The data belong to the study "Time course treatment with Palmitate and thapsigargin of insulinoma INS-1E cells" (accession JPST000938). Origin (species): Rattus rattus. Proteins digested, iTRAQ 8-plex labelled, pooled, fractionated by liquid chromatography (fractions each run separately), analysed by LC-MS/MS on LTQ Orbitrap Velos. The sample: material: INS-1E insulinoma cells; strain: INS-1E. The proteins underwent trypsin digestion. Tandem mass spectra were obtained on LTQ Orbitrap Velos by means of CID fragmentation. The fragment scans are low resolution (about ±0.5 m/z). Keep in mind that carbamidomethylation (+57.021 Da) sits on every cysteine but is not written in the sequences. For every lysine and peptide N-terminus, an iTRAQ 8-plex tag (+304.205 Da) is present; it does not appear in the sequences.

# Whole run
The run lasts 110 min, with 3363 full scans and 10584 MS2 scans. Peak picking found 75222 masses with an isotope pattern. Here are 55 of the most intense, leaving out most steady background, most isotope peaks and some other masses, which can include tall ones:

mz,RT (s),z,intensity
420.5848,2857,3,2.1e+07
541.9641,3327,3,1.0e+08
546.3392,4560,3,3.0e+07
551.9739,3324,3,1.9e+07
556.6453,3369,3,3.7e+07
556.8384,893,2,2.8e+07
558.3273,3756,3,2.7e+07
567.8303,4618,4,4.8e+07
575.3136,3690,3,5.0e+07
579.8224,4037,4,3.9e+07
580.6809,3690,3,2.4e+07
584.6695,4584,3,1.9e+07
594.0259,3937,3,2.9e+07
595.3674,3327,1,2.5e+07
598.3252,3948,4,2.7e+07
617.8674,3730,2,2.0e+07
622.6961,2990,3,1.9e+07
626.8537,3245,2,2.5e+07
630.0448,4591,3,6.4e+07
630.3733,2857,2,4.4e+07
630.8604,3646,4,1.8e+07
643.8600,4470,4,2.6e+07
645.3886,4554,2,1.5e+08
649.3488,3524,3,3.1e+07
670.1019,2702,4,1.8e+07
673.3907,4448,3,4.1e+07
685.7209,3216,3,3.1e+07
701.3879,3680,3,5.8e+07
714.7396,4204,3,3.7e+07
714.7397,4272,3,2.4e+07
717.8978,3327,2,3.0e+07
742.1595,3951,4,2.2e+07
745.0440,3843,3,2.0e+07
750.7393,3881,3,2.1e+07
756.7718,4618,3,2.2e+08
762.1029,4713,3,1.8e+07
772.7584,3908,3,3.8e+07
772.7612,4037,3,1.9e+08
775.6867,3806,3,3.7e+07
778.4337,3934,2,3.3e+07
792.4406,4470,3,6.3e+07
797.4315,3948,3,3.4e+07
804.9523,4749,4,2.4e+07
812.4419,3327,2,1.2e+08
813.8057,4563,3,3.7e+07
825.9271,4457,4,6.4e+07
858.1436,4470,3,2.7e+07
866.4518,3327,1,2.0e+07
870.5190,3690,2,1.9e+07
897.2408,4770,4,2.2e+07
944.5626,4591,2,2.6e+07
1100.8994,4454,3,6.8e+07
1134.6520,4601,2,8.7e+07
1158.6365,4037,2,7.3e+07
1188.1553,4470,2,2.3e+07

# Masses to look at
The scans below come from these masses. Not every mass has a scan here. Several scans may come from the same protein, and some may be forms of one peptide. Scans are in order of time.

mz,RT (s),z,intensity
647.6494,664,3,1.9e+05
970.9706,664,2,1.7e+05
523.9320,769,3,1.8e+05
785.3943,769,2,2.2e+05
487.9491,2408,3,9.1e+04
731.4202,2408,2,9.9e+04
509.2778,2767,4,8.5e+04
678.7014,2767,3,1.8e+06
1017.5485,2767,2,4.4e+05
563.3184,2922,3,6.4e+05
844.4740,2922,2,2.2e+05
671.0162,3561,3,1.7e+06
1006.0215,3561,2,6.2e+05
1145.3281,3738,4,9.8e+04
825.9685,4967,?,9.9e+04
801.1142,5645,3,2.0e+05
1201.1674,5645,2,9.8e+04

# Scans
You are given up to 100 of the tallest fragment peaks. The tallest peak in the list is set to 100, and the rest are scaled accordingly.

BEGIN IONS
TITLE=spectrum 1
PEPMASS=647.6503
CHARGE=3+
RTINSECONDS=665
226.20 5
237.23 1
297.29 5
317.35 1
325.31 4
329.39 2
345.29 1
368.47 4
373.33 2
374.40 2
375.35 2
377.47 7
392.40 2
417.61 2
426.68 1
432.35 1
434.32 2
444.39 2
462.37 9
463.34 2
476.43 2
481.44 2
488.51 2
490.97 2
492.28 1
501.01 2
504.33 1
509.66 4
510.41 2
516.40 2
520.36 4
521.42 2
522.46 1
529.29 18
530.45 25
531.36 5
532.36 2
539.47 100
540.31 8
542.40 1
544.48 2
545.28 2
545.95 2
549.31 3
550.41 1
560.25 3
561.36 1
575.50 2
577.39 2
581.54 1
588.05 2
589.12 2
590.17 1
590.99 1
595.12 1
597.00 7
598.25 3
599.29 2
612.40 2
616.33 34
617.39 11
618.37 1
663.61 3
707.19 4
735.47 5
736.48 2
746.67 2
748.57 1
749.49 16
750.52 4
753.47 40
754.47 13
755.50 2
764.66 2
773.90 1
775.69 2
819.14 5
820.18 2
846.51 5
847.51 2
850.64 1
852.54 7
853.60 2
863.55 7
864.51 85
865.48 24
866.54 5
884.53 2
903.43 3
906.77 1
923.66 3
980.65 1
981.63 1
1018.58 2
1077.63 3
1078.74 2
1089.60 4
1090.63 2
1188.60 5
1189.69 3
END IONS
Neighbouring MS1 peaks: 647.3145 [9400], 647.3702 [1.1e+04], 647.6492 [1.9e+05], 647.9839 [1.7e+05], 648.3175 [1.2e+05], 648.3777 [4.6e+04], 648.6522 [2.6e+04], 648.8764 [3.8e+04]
Best candidate: SGAGGDDPGAVHSPQER, very high
Peak labels: 462.37 = y(8)^2, 490.97 = y(9)^2, 520.36 = b(3), 529.29 = y(4), 530.45 = y(10)-H2O^2, 539.47 = y(10)^2, 577.39 = b(4), 597.00 = y(11)^2, 616.33 = y(5), 617.39 = y(5) M+1, 663.61 = b(12)^2, 735.47 = y(6)-H2O, 736.48 = y(6)-H2O M+1, 749.49 = b(6), 750.52 = b(6) M+1, 753.47 = y(6), 754.47 = y(6) M+1, 846.51 = b(7)-H2O, 847.51 = b(7)-H2O M+1, 852.54 = y(7), 853.60 = y(7) M+1, 864.51 = b(7), 865.48 = b(7) M+1, 923.66 = y(8), 1018.58 = b(9), 1077.63 = y(10), 1078.74 = y(10) M+1, 1089.60 = b(10), 1090.63 = b(10) M+1, 1188.60 = b(11), 1189.69 = b(11) M+1

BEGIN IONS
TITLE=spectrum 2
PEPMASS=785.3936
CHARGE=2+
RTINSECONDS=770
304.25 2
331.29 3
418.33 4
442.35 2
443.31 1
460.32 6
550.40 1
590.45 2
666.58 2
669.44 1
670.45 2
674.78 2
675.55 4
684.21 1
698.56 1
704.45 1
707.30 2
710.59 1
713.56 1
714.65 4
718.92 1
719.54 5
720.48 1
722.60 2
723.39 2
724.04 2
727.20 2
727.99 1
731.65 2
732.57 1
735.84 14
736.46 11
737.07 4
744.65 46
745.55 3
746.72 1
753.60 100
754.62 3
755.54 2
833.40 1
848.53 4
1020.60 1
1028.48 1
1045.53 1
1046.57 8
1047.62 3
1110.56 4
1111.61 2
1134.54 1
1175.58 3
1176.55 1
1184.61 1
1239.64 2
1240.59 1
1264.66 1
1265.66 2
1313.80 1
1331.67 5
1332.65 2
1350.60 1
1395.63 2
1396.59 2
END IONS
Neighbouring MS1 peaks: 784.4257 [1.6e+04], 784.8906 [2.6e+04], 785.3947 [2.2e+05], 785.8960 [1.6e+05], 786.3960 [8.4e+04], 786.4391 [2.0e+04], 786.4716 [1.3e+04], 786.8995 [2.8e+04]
Best candidate: LTAEEM[Oxidation]DERR, high
Peak labels: 331.29 = y(2), 418.33 = b(1), 460.32 = y(3), 719.54 = b(4), 720.48 = b(4) M+1, 848.53 = b(5), 1110.56 = b(7), 1111.61 = b(7) M+1, 1395.63 = b(9), 1396.59 = b(9) M+1

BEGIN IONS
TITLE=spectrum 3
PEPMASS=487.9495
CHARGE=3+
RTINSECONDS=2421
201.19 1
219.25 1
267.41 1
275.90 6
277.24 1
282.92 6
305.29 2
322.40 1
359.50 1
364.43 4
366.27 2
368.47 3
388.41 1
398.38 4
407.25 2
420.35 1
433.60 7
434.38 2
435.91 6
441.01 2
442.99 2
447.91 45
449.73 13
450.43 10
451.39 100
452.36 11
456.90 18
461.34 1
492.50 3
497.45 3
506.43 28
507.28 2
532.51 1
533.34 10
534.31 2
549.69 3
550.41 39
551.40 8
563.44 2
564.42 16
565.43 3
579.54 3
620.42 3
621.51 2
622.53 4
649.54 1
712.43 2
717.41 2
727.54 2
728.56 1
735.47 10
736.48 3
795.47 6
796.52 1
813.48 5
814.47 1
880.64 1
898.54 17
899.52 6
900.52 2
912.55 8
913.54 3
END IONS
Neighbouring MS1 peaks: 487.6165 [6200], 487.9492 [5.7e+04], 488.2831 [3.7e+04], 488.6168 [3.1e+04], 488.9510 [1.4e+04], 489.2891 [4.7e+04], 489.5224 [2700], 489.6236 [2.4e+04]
Best candidate: DLDSYLK, high
Peak labels: 282.92 = y(2)^2, 364.43 = y(3)^2, 368.47 = b(4)^2, 449.73 = b(5)^2, 451.39 = y(1), 452.36 = y(1) M+1, 497.45 = b(6)-H2O^2, 506.43 = b(6)^2, 533.34 = b(2), 534.31 = b(2) M+1, 564.42 = y(2), 565.43 = y(2) M+1, 620.42 = a(3), 727.54 = y(3), 728.56 = y(3) M+1, 735.47 = b(4), 736.48 = b(4) M+1, 898.54 = b(5), 899.52 = b(5) M+1, 912.55 = y(5)-NH3, 913.54 = y(5)-NH3 M+1

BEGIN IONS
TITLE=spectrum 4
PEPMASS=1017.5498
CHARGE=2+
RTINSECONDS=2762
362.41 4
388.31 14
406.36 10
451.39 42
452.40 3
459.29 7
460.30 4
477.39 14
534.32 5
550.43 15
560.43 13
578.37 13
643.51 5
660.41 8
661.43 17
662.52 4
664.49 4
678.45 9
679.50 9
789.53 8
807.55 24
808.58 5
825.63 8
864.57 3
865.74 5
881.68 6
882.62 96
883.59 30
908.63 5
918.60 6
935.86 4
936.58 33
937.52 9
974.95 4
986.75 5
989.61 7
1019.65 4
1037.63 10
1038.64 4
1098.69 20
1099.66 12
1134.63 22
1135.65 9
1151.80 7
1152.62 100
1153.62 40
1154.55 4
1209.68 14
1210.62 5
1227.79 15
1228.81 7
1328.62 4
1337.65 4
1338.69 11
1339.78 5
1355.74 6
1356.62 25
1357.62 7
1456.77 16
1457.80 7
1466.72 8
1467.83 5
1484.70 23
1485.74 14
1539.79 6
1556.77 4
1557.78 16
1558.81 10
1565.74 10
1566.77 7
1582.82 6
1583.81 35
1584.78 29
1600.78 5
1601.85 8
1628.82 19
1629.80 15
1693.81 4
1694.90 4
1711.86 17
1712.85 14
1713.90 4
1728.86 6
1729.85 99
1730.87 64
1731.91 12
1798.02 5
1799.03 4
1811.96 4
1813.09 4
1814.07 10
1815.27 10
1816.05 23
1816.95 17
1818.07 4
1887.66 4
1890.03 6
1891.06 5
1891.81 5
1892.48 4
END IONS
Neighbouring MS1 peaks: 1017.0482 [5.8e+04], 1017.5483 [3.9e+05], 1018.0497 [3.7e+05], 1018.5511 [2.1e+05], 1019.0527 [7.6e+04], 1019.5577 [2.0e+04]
Best candidate: TATTQETDGFQVK, very high
Peak labels: 406.36 = b(1), 451.39 = y(1), 452.40 = y(1) M+1, 459.29 = b(2)-H2O, 477.39 = b(2), 550.43 = y(2) or a(3), 560.43 = b(3)-H2O, 578.37 = b(3), 660.41 = y(3)-H2O, 661.43 = b(4)-H2O or y(3)-NH3, 678.45 = y(3), 679.50 = b(4), 789.53 = b(5)-H2O, 807.55 = b(5), 825.63 = y(4), 864.57 = y(5)-H2O, 882.62 = y(5), 883.59 = y(5) M+1, 908.63 = a(6), 918.60 = b(6)-H2O, 936.58 = b(6), 937.52 = b(6) M+1, 1019.65 = b(7)-H2O, 1037.63 = b(7), 1038.64 = b(7) M+1, 1098.69 = y(7), 1099.66 = y(7) M+1, 1134.63 = b(8)-H2O, 1135.65 = b(8)-H2O M+1, 1152.62 = b(8), 1153.62 = b(8) M+1, 1209.68 = b(9), 1227.79 = y(8), 1228.81 = y(8) M+1, 1338.69 = b(10)-H2O or y(9)-NH3, 1355.74 = y(9), 1356.62 = b(10), 1357.62 = b(10) M+1, 1456.77 = y(10), 1457.80 = y(10) M+1, 1466.72 = b(11)-H2O, 1484.70 = b(11), 1485.74 = b(11) M+1, 1539.79 = y(11)-H2O, 1557.78 = y(11), 1558.81 = y(11) M+1, 1565.74 = b(12)-H2O, 1583.81 = b(12), 1584.78 = b(12) M+1, 1628.82 = y(12), 1629.80 = y(12) M+1

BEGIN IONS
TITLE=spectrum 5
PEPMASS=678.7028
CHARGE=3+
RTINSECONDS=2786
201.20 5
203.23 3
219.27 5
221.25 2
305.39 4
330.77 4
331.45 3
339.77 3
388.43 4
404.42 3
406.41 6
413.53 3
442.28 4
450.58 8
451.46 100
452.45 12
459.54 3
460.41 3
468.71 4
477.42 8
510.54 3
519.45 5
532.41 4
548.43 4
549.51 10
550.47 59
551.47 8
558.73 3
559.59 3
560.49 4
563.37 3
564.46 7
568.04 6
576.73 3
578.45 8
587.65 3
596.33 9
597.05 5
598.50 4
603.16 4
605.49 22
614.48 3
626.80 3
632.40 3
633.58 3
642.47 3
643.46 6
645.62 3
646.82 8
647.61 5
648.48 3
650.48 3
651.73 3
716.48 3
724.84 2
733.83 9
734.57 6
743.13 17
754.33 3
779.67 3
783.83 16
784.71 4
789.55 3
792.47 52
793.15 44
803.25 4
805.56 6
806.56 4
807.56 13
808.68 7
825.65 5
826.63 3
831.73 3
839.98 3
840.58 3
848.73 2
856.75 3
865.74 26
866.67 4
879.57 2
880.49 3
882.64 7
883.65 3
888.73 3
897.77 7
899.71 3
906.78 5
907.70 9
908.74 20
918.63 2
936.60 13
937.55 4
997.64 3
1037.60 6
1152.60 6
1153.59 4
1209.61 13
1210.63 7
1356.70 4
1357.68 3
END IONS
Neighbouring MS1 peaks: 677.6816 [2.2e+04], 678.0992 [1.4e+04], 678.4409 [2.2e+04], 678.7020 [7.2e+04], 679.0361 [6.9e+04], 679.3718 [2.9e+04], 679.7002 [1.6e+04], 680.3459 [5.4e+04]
The same neutral mass as scan 4, in a different charge state and at about the same time. Shared peaks include that scan's b(6), b(7), b(8), b(9), b(10), y(1), y(4) and y(5).
Best candidate: TATTQETDGFQVK, very high
Peak labels: 406.41 = b(1), 451.46 = y(1), 452.45 = y(1) M+1, 477.42 = b(2), 550.47 = y(2) or a(3), 578.45 = b(3), 596.33 = b(9)-H2O^2, 605.49 = b(9)^2 or y(8)-H2O^2, 614.48 = y(8)^2, 733.83 = b(11)-H2O^2, 743.13 = b(11)^2, 789.55 = b(5)-H2O, 792.47 = b(12)^2, 807.56 = b(5), 808.68 = b(5) M+1, 825.65 = y(4), 826.63 = y(4) M+1, 882.64 = y(5), 883.65 = y(5) M+1, 936.60 = b(6), 937.55 = b(6) M+1, 997.64 = y(6), 1037.60 = b(7), 1152.60 = b(8), 1153.59 = b(8) M+1, 1209.61 = b(9), 1210.63 = b(9) M+1, 1356.70 = b(10), 1357.68 = b(10) M+1

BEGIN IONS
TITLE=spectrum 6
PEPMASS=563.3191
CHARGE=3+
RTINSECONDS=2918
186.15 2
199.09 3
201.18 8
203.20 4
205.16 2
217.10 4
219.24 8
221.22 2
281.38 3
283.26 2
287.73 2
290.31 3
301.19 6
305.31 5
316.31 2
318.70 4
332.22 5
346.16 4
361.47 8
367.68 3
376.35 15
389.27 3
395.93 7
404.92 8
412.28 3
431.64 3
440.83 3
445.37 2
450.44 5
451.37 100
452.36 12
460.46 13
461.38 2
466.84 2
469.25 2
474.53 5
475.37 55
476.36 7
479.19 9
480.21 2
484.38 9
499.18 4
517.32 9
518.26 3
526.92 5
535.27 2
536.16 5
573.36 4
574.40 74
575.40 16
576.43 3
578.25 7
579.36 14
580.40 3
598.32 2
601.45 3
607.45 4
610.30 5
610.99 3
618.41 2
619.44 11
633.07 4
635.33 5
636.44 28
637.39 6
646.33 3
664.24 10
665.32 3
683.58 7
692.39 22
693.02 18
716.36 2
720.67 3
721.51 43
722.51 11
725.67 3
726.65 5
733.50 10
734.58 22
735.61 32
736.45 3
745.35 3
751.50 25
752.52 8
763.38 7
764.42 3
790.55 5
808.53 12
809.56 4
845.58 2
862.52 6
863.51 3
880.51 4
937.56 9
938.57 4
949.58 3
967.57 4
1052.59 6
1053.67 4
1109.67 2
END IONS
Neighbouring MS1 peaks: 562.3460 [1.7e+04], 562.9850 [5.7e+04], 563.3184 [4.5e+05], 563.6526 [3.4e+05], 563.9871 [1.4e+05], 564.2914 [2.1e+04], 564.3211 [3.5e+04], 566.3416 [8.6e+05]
Best candidate: AVVFSEDGQK, very high
Peak labels: 361.47 = b(4)^2, 376.35 = b(1) or y(4)^2, 440.83 = y(5)^2, 451.37 = y(1), 452.36 = y(1) M+1, 460.46 = b(6)-H2O^2, 475.37 = b(2), 476.36 = b(2) M+1, 484.38 = y(6)^2, 574.40 = b(3), 575.40 = b(3) M+1, 579.36 = y(2), 580.40 = y(2) M+1, 607.45 = y(8)^2, 618.41 = y(3)-H2O, 619.44 = b(9)^2 or y(3)-NH3, 636.44 = y(3), 637.39 = y(3) M+1, 721.51 = b(4), 722.51 = b(4) M+1, 733.50 = y(4)-H2O, 751.50 = y(4), 752.52 = y(4) M+1, 790.55 = b(5)-H2O, 808.53 = b(5), 809.56 = b(5) M+1, 880.51 = y(5), 937.56 = b(6), 938.57 = b(6) M+1, 967.57 = y(6), 1052.59 = b(7), 1053.67 = b(7) M+1, 1109.67 = b(8)

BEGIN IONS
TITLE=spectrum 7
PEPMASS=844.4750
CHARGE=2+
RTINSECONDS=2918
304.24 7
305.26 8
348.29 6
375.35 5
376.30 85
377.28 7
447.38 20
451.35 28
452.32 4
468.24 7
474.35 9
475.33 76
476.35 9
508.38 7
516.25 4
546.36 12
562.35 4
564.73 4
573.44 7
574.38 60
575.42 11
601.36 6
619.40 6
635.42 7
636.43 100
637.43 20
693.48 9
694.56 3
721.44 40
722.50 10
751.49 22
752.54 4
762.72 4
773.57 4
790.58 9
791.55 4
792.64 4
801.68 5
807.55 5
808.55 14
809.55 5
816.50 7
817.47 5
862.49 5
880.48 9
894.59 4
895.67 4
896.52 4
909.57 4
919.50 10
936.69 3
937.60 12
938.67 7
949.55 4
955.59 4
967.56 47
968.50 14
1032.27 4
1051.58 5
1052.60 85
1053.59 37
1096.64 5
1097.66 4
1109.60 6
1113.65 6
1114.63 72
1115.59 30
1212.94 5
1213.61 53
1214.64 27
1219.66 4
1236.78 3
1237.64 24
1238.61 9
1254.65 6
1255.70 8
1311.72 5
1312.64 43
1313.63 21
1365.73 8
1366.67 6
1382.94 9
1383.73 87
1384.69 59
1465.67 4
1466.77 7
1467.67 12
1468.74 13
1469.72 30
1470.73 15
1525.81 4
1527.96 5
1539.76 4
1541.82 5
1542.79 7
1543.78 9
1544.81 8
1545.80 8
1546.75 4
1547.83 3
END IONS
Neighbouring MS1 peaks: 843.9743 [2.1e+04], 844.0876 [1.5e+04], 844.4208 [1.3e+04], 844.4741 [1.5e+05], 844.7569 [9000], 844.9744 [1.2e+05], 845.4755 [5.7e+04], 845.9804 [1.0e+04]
Same neutral mass as scan 6, in a different charge state and at about the same time. The peaks in common include that scan's b(6), b(7), b(8), y(1), y(3), y(4), y(5) and y(6).
Best candidate: AVVFSEDGQK, very high
Peak labels: 348.29 = a(1), 376.30 = b(1), 377.28 = b(1) M+1, 447.38 = a(2), 451.35 = y(1), 452.32 = y(1) M+1, 475.33 = b(2), 476.35 = b(2) M+1, 546.36 = a(3), 562.35 = y(2)-NH3, 574.38 = b(3), 575.42 = b(3) M+1, 619.40 = y(3)-NH3, 636.43 = y(3), 637.43 = y(3) M+1, 693.48 = a(4), 721.44 = b(4), 722.50 = b(4) M+1, 751.49 = y(4), 752.54 = y(4) M+1, 790.58 = b(5)-H2O, 791.55 = b(5)-H2O M+1, 808.55 = b(5), 809.55 = b(5) M+1, 862.49 = y(5)-H2O, 880.48 = y(5), 909.57 = a(6), 919.50 = b(6)-H2O, 937.60 = b(6), 938.67 = b(6) M+1, 949.55 = y(6)-H2O, 967.56 = y(6), 968.50 = y(6) M+1, 1052.60 = b(7), 1053.59 = b(7) M+1, 1096.64 = y(7)-H2O, 1109.60 = b(8), 1114.63 = y(7), 1115.59 = y(7) M+1, 1213.61 = y(8), 1214.64 = y(8) M+1, 1219.66 = b(9)-H2O, 1237.64 = b(9), 1238.61 = b(9) M+1, 1312.64 = y(9), 1313.63 = y(9) M+1

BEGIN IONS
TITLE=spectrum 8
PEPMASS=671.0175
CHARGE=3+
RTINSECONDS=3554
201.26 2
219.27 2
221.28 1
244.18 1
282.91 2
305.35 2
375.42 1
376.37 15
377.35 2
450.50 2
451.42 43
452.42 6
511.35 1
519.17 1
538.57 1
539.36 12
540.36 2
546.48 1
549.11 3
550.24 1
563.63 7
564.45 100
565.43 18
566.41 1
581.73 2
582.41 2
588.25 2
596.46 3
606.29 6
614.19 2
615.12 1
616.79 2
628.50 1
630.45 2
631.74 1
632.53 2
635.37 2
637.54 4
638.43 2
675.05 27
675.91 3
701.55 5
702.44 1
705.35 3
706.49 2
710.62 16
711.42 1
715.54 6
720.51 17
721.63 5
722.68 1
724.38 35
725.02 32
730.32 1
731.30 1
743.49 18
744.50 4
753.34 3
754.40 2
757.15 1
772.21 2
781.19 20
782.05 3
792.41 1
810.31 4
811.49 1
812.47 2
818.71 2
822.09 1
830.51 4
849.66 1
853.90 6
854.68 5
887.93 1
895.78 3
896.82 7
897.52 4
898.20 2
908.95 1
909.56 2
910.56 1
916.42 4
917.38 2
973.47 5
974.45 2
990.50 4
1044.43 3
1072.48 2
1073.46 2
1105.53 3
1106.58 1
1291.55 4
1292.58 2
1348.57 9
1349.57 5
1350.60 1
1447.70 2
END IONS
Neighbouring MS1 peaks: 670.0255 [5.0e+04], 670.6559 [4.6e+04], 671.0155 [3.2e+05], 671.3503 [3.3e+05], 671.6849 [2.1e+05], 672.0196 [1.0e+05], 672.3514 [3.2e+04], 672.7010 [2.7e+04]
Best candidate: AYGFSCDGEGVLK, very high
Peak labels: 282.91 = y(2)^2, 376.37 = b(1), 377.35 = b(1) M+1, 451.42 = y(1), 452.42 = y(1) M+1, 539.36 = b(2), 540.36 = b(2) M+1, 564.45 = y(2), 565.43 = y(2) M+1, 596.46 = b(3), 675.05 = b(10)^2, 720.51 = y(4), 721.63 = y(4) M+1, 724.38 = b(11)^2, 743.49 = b(4), 744.50 = b(4) M+1, 781.19 = b(12)^2, 830.51 = b(5), 990.50 = b(6), 1105.53 = b(7), 1106.58 = b(7) M+1, 1291.55 = b(9), 1292.58 = b(9) M+1, 1348.57 = b(10), 1349.57 = b(10) M+1, 1447.70 = b(11)

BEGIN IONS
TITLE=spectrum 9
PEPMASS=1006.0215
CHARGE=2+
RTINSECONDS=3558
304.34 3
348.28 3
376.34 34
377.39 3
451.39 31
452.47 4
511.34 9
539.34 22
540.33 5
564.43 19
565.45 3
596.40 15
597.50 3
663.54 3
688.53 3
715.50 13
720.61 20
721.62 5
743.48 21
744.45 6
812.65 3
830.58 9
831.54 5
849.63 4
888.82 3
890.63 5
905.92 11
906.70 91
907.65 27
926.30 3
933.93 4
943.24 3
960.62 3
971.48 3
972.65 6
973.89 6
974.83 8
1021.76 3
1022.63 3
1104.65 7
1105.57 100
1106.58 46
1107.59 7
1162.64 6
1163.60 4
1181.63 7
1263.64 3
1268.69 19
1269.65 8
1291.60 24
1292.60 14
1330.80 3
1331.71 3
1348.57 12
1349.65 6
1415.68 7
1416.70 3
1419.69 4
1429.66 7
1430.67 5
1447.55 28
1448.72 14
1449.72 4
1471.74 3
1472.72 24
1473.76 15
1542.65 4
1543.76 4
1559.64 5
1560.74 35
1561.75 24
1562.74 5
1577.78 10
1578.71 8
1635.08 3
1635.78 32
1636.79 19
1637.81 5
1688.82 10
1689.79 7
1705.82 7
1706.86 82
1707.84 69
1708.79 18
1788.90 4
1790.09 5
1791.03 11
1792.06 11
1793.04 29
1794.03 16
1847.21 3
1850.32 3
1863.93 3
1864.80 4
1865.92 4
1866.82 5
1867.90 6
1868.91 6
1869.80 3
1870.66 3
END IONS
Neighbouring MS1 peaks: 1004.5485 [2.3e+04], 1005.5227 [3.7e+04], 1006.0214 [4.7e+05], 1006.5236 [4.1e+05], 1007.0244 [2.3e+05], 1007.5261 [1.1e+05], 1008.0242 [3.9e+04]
Same neutral mass as scan 8, in a different charge state and at about the same time. Shared peaks include that scan's b(5), b(7), b(9), b(10), b(11), y(1), y(2) and y(4).
Best candidate: AYGFSCDGEGVLK, very high
Peak labels: 348.28 = a(1), 376.34 = b(1), 377.39 = b(1) M+1, 451.39 = y(1), 452.47 = y(1) M+1, 511.34 = a(2), 539.34 = b(2), 540.33 = b(2) M+1, 564.43 = y(2), 565.45 = y(2) M+1, 596.40 = b(3), 597.50 = b(3) M+1, 663.54 = y(3), 715.50 = a(4), 720.61 = y(4), 721.62 = y(4) M+1, 743.48 = b(4), 744.45 = b(4) M+1, 830.58 = b(5), 849.63 = y(5), 906.70 = y(6), 907.65 = y(6) M+1, 1021.76 = y(7), 1105.57 = b(7), 1106.58 = b(7) M+1, 1162.64 = b(8), 1181.63 = y(8), 1263.64 = a(9), 1268.69 = y(9), 1269.65 = y(9) M+1, 1291.60 = b(9), 1292.60 = b(9) M+1, 1348.57 = b(10), 1349.65 = b(10) M+1, 1415.68 = y(10), 1416.70 = y(10) M+1, 1419.69 = a(11), 1429.66 = b(11)-H2O, 1430.67 = b(11)-H2O M+1, 1447.55 = b(11), 1448.72 = b(11) M+1, 1472.72 = y(11), 1473.76 = y(11) M+1, 1560.74 = b(12), 1561.75 = b(12) M+1, 1635.78 = y(12), 1636.79 = y(12) M+1

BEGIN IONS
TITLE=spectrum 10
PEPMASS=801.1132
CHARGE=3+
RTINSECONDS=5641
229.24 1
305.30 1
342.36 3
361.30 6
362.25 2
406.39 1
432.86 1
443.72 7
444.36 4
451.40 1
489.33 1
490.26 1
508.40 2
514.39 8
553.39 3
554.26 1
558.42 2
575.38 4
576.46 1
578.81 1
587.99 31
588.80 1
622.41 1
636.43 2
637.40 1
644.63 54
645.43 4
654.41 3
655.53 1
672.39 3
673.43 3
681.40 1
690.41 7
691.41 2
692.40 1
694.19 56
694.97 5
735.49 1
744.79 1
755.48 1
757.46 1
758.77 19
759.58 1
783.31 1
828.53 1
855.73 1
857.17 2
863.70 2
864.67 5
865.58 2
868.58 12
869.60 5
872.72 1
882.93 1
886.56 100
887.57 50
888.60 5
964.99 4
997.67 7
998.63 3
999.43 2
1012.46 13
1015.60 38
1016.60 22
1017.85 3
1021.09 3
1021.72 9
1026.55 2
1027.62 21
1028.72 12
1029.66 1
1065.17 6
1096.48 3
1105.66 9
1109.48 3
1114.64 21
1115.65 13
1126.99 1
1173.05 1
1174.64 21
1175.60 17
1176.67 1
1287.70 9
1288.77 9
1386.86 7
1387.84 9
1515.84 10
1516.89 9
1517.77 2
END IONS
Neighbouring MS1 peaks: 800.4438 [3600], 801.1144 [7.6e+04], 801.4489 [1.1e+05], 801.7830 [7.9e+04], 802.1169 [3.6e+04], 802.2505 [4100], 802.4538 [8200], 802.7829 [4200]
Best candidate: TFTPLYFLVEPVDTLSVR, very high
Peak labels: 361.30 = y(3), 362.25 = y(3) M+1, 443.72 = y(8)^2, 514.39 = b(6)^2, 553.39 = b(2), 554.26 = b(2) M+1, 575.38 = y(5), 576.46 = y(5) M+1, 587.99 = b(7)^2, 644.63 = b(8)^2, 654.41 = b(3), 655.53 = b(3) M+1, 672.39 = y(6)-H2O, 690.41 = y(6), 691.41 = y(6) M+1, 694.19 = b(9)^2, 758.77 = b(10)^2, 864.67 = b(5), 868.58 = y(8)-H2O, 869.60 = y(8)-H2O M+1, 886.56 = y(8), 887.57 = y(8) M+1, 1012.46 = b(15)-H2O^2 or b(15)-NH3^2, 1015.60 = y(9), 1016.60 = y(9) M+1, 1021.09 = b(15)^2, 1027.62 = b(6), 1028.72 = b(6) M+1, 1114.64 = y(10), 1115.65 = y(10) M+1, 1174.64 = b(7), 1175.60 = b(7) M+1, 1287.70 = b(8), 1386.86 = b(9), 1515.84 = b(10), 1516.89 = b(10) M+1

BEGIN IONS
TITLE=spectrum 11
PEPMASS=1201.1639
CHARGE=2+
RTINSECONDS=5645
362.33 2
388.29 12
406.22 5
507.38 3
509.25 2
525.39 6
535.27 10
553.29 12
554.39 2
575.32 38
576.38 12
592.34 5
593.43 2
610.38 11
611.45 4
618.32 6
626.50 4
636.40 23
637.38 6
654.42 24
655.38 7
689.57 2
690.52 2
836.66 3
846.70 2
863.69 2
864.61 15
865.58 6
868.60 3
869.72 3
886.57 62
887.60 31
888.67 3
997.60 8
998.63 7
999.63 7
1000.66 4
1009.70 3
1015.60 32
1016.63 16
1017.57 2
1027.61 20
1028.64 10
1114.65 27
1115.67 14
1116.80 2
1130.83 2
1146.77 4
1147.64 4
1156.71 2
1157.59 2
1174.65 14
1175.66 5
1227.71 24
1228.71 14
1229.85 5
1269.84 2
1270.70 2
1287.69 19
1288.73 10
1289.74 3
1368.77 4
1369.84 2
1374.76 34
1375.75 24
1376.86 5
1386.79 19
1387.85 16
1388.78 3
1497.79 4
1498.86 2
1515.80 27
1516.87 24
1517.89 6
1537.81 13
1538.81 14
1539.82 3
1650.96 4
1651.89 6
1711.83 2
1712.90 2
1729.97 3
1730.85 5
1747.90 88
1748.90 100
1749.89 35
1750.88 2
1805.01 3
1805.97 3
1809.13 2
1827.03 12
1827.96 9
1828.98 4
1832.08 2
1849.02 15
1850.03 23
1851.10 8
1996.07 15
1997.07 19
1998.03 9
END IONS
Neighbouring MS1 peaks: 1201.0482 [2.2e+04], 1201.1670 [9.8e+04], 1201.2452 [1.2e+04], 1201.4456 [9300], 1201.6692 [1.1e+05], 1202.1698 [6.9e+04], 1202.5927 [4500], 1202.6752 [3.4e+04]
The same neutral mass as scan 10, in a different charge state and at about the same time. The peaks in common include that scan's b(7), b(8), b(9), b(10), y(5), y(8), y(9) and y(10).
Best candidate: TFTPLYFLVEPVDTLSVR, very high
Peak labels: 406.22 = b(1), 525.39 = a(2), 535.27 = b(2)-H2O, 553.29 = b(2), 554.39 = b(2) M+1, 575.32 = y(5), 576.38 = y(5) M+1, 626.50 = a(3), 636.40 = b(3)-H2O, 654.42 = b(3), 655.38 = b(3) M+1, 836.66 = a(5), 864.61 = b(5), 865.58 = b(5) M+1, 868.60 = y(8)-H2O, 886.57 = y(8), 887.60 = y(8) M+1, 997.60 = y(9)-H2O, 999.63 = a(6), 1009.70 = b(6)-H2O, 1015.60 = y(9), 1016.63 = y(9) M+1, 1027.61 = b(6), 1028.64 = b(6) M+1, 1114.65 = y(10), 1115.67 = y(10) M+1, 1146.77 = a(7), 1156.71 = b(7)-H2O, 1174.65 = b(7), 1175.66 = b(7) M+1, 1227.71 = y(11), 1228.71 = y(11) M+1, 1269.84 = b(8)-H2O, 1287.69 = b(8), 1288.73 = b(8) M+1, 1368.77 = b(9)-H2O, 1369.84 = b(9)-H2O M+1, 1374.76 = y(12), 1375.75 = y(12) M+1, 1386.79 = b(9), 1387.85 = b(9) M+1, 1497.79 = b(10)-H2O, 1515.80 = b(10), 1516.87 = b(10) M+1, 1537.81 = y(13), 1538.81 = y(13) M+1, 1650.96 = y(14), 1711.83 = b(12), 1712.90 = b(12) M+1, 1729.97 = y(15)-H2O, 1730.85 = y(15)-NH3, 1747.90 = y(15), 1748.90 = y(15) M+1, 1809.13 = b(13)-H2O, 1827.03 = b(13), 1827.96 = b(13) M+1, 1832.08 = y(16)-NH3, 1849.02 = y(16), 1996.07 = y(17), 1997.07 = y(17) M+1

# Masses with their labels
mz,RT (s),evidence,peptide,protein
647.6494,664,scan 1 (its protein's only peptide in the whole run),SGAGGDDPGAVHSPQER,Heatr6 (rests on one peptide)
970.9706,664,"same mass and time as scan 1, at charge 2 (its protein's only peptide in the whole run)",SGAGGDDPGAVHSPQER,Heatr6 (rests on one peptide)
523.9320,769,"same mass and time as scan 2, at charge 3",LTAEEM[Oxidation]DERR,Iqgap1
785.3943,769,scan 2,LTAEEM[Oxidation]DERR,Iqgap1
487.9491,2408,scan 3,DLDSYLK,-
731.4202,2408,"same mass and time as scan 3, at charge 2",DLDSYLK,-
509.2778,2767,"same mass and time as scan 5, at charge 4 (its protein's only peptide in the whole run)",TATTQETDGFQVK,Smarcd1 (rests on one peptide)
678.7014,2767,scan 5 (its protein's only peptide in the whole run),TATTQETDGFQVK,Smarcd1 (rests on one peptide)
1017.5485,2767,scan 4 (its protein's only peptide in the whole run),TATTQETDGFQVK,Smarcd1 (rests on one peptide)
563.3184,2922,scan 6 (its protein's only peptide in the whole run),AVVFSEDGQK,Wdr55 (rests on one peptide)
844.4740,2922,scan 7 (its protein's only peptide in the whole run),AVVFSEDGQK,Wdr55 (rests on one peptide)
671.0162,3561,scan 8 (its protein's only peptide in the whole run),AYGFSCDGEGVLK,Grcc10 (rests on one peptide)
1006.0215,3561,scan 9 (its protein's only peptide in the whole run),AYGFSCDGEGVLK,Grcc10 (rests on one peptide)
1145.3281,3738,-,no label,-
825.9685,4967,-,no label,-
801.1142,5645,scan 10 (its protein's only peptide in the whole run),TFTPLYFLVEPVDTLSVR,Neo1 (rests on one peptide)
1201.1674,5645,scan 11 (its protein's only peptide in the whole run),TFTPLYFLVEPVDTLSVR,Neo1 (rests on one peptide)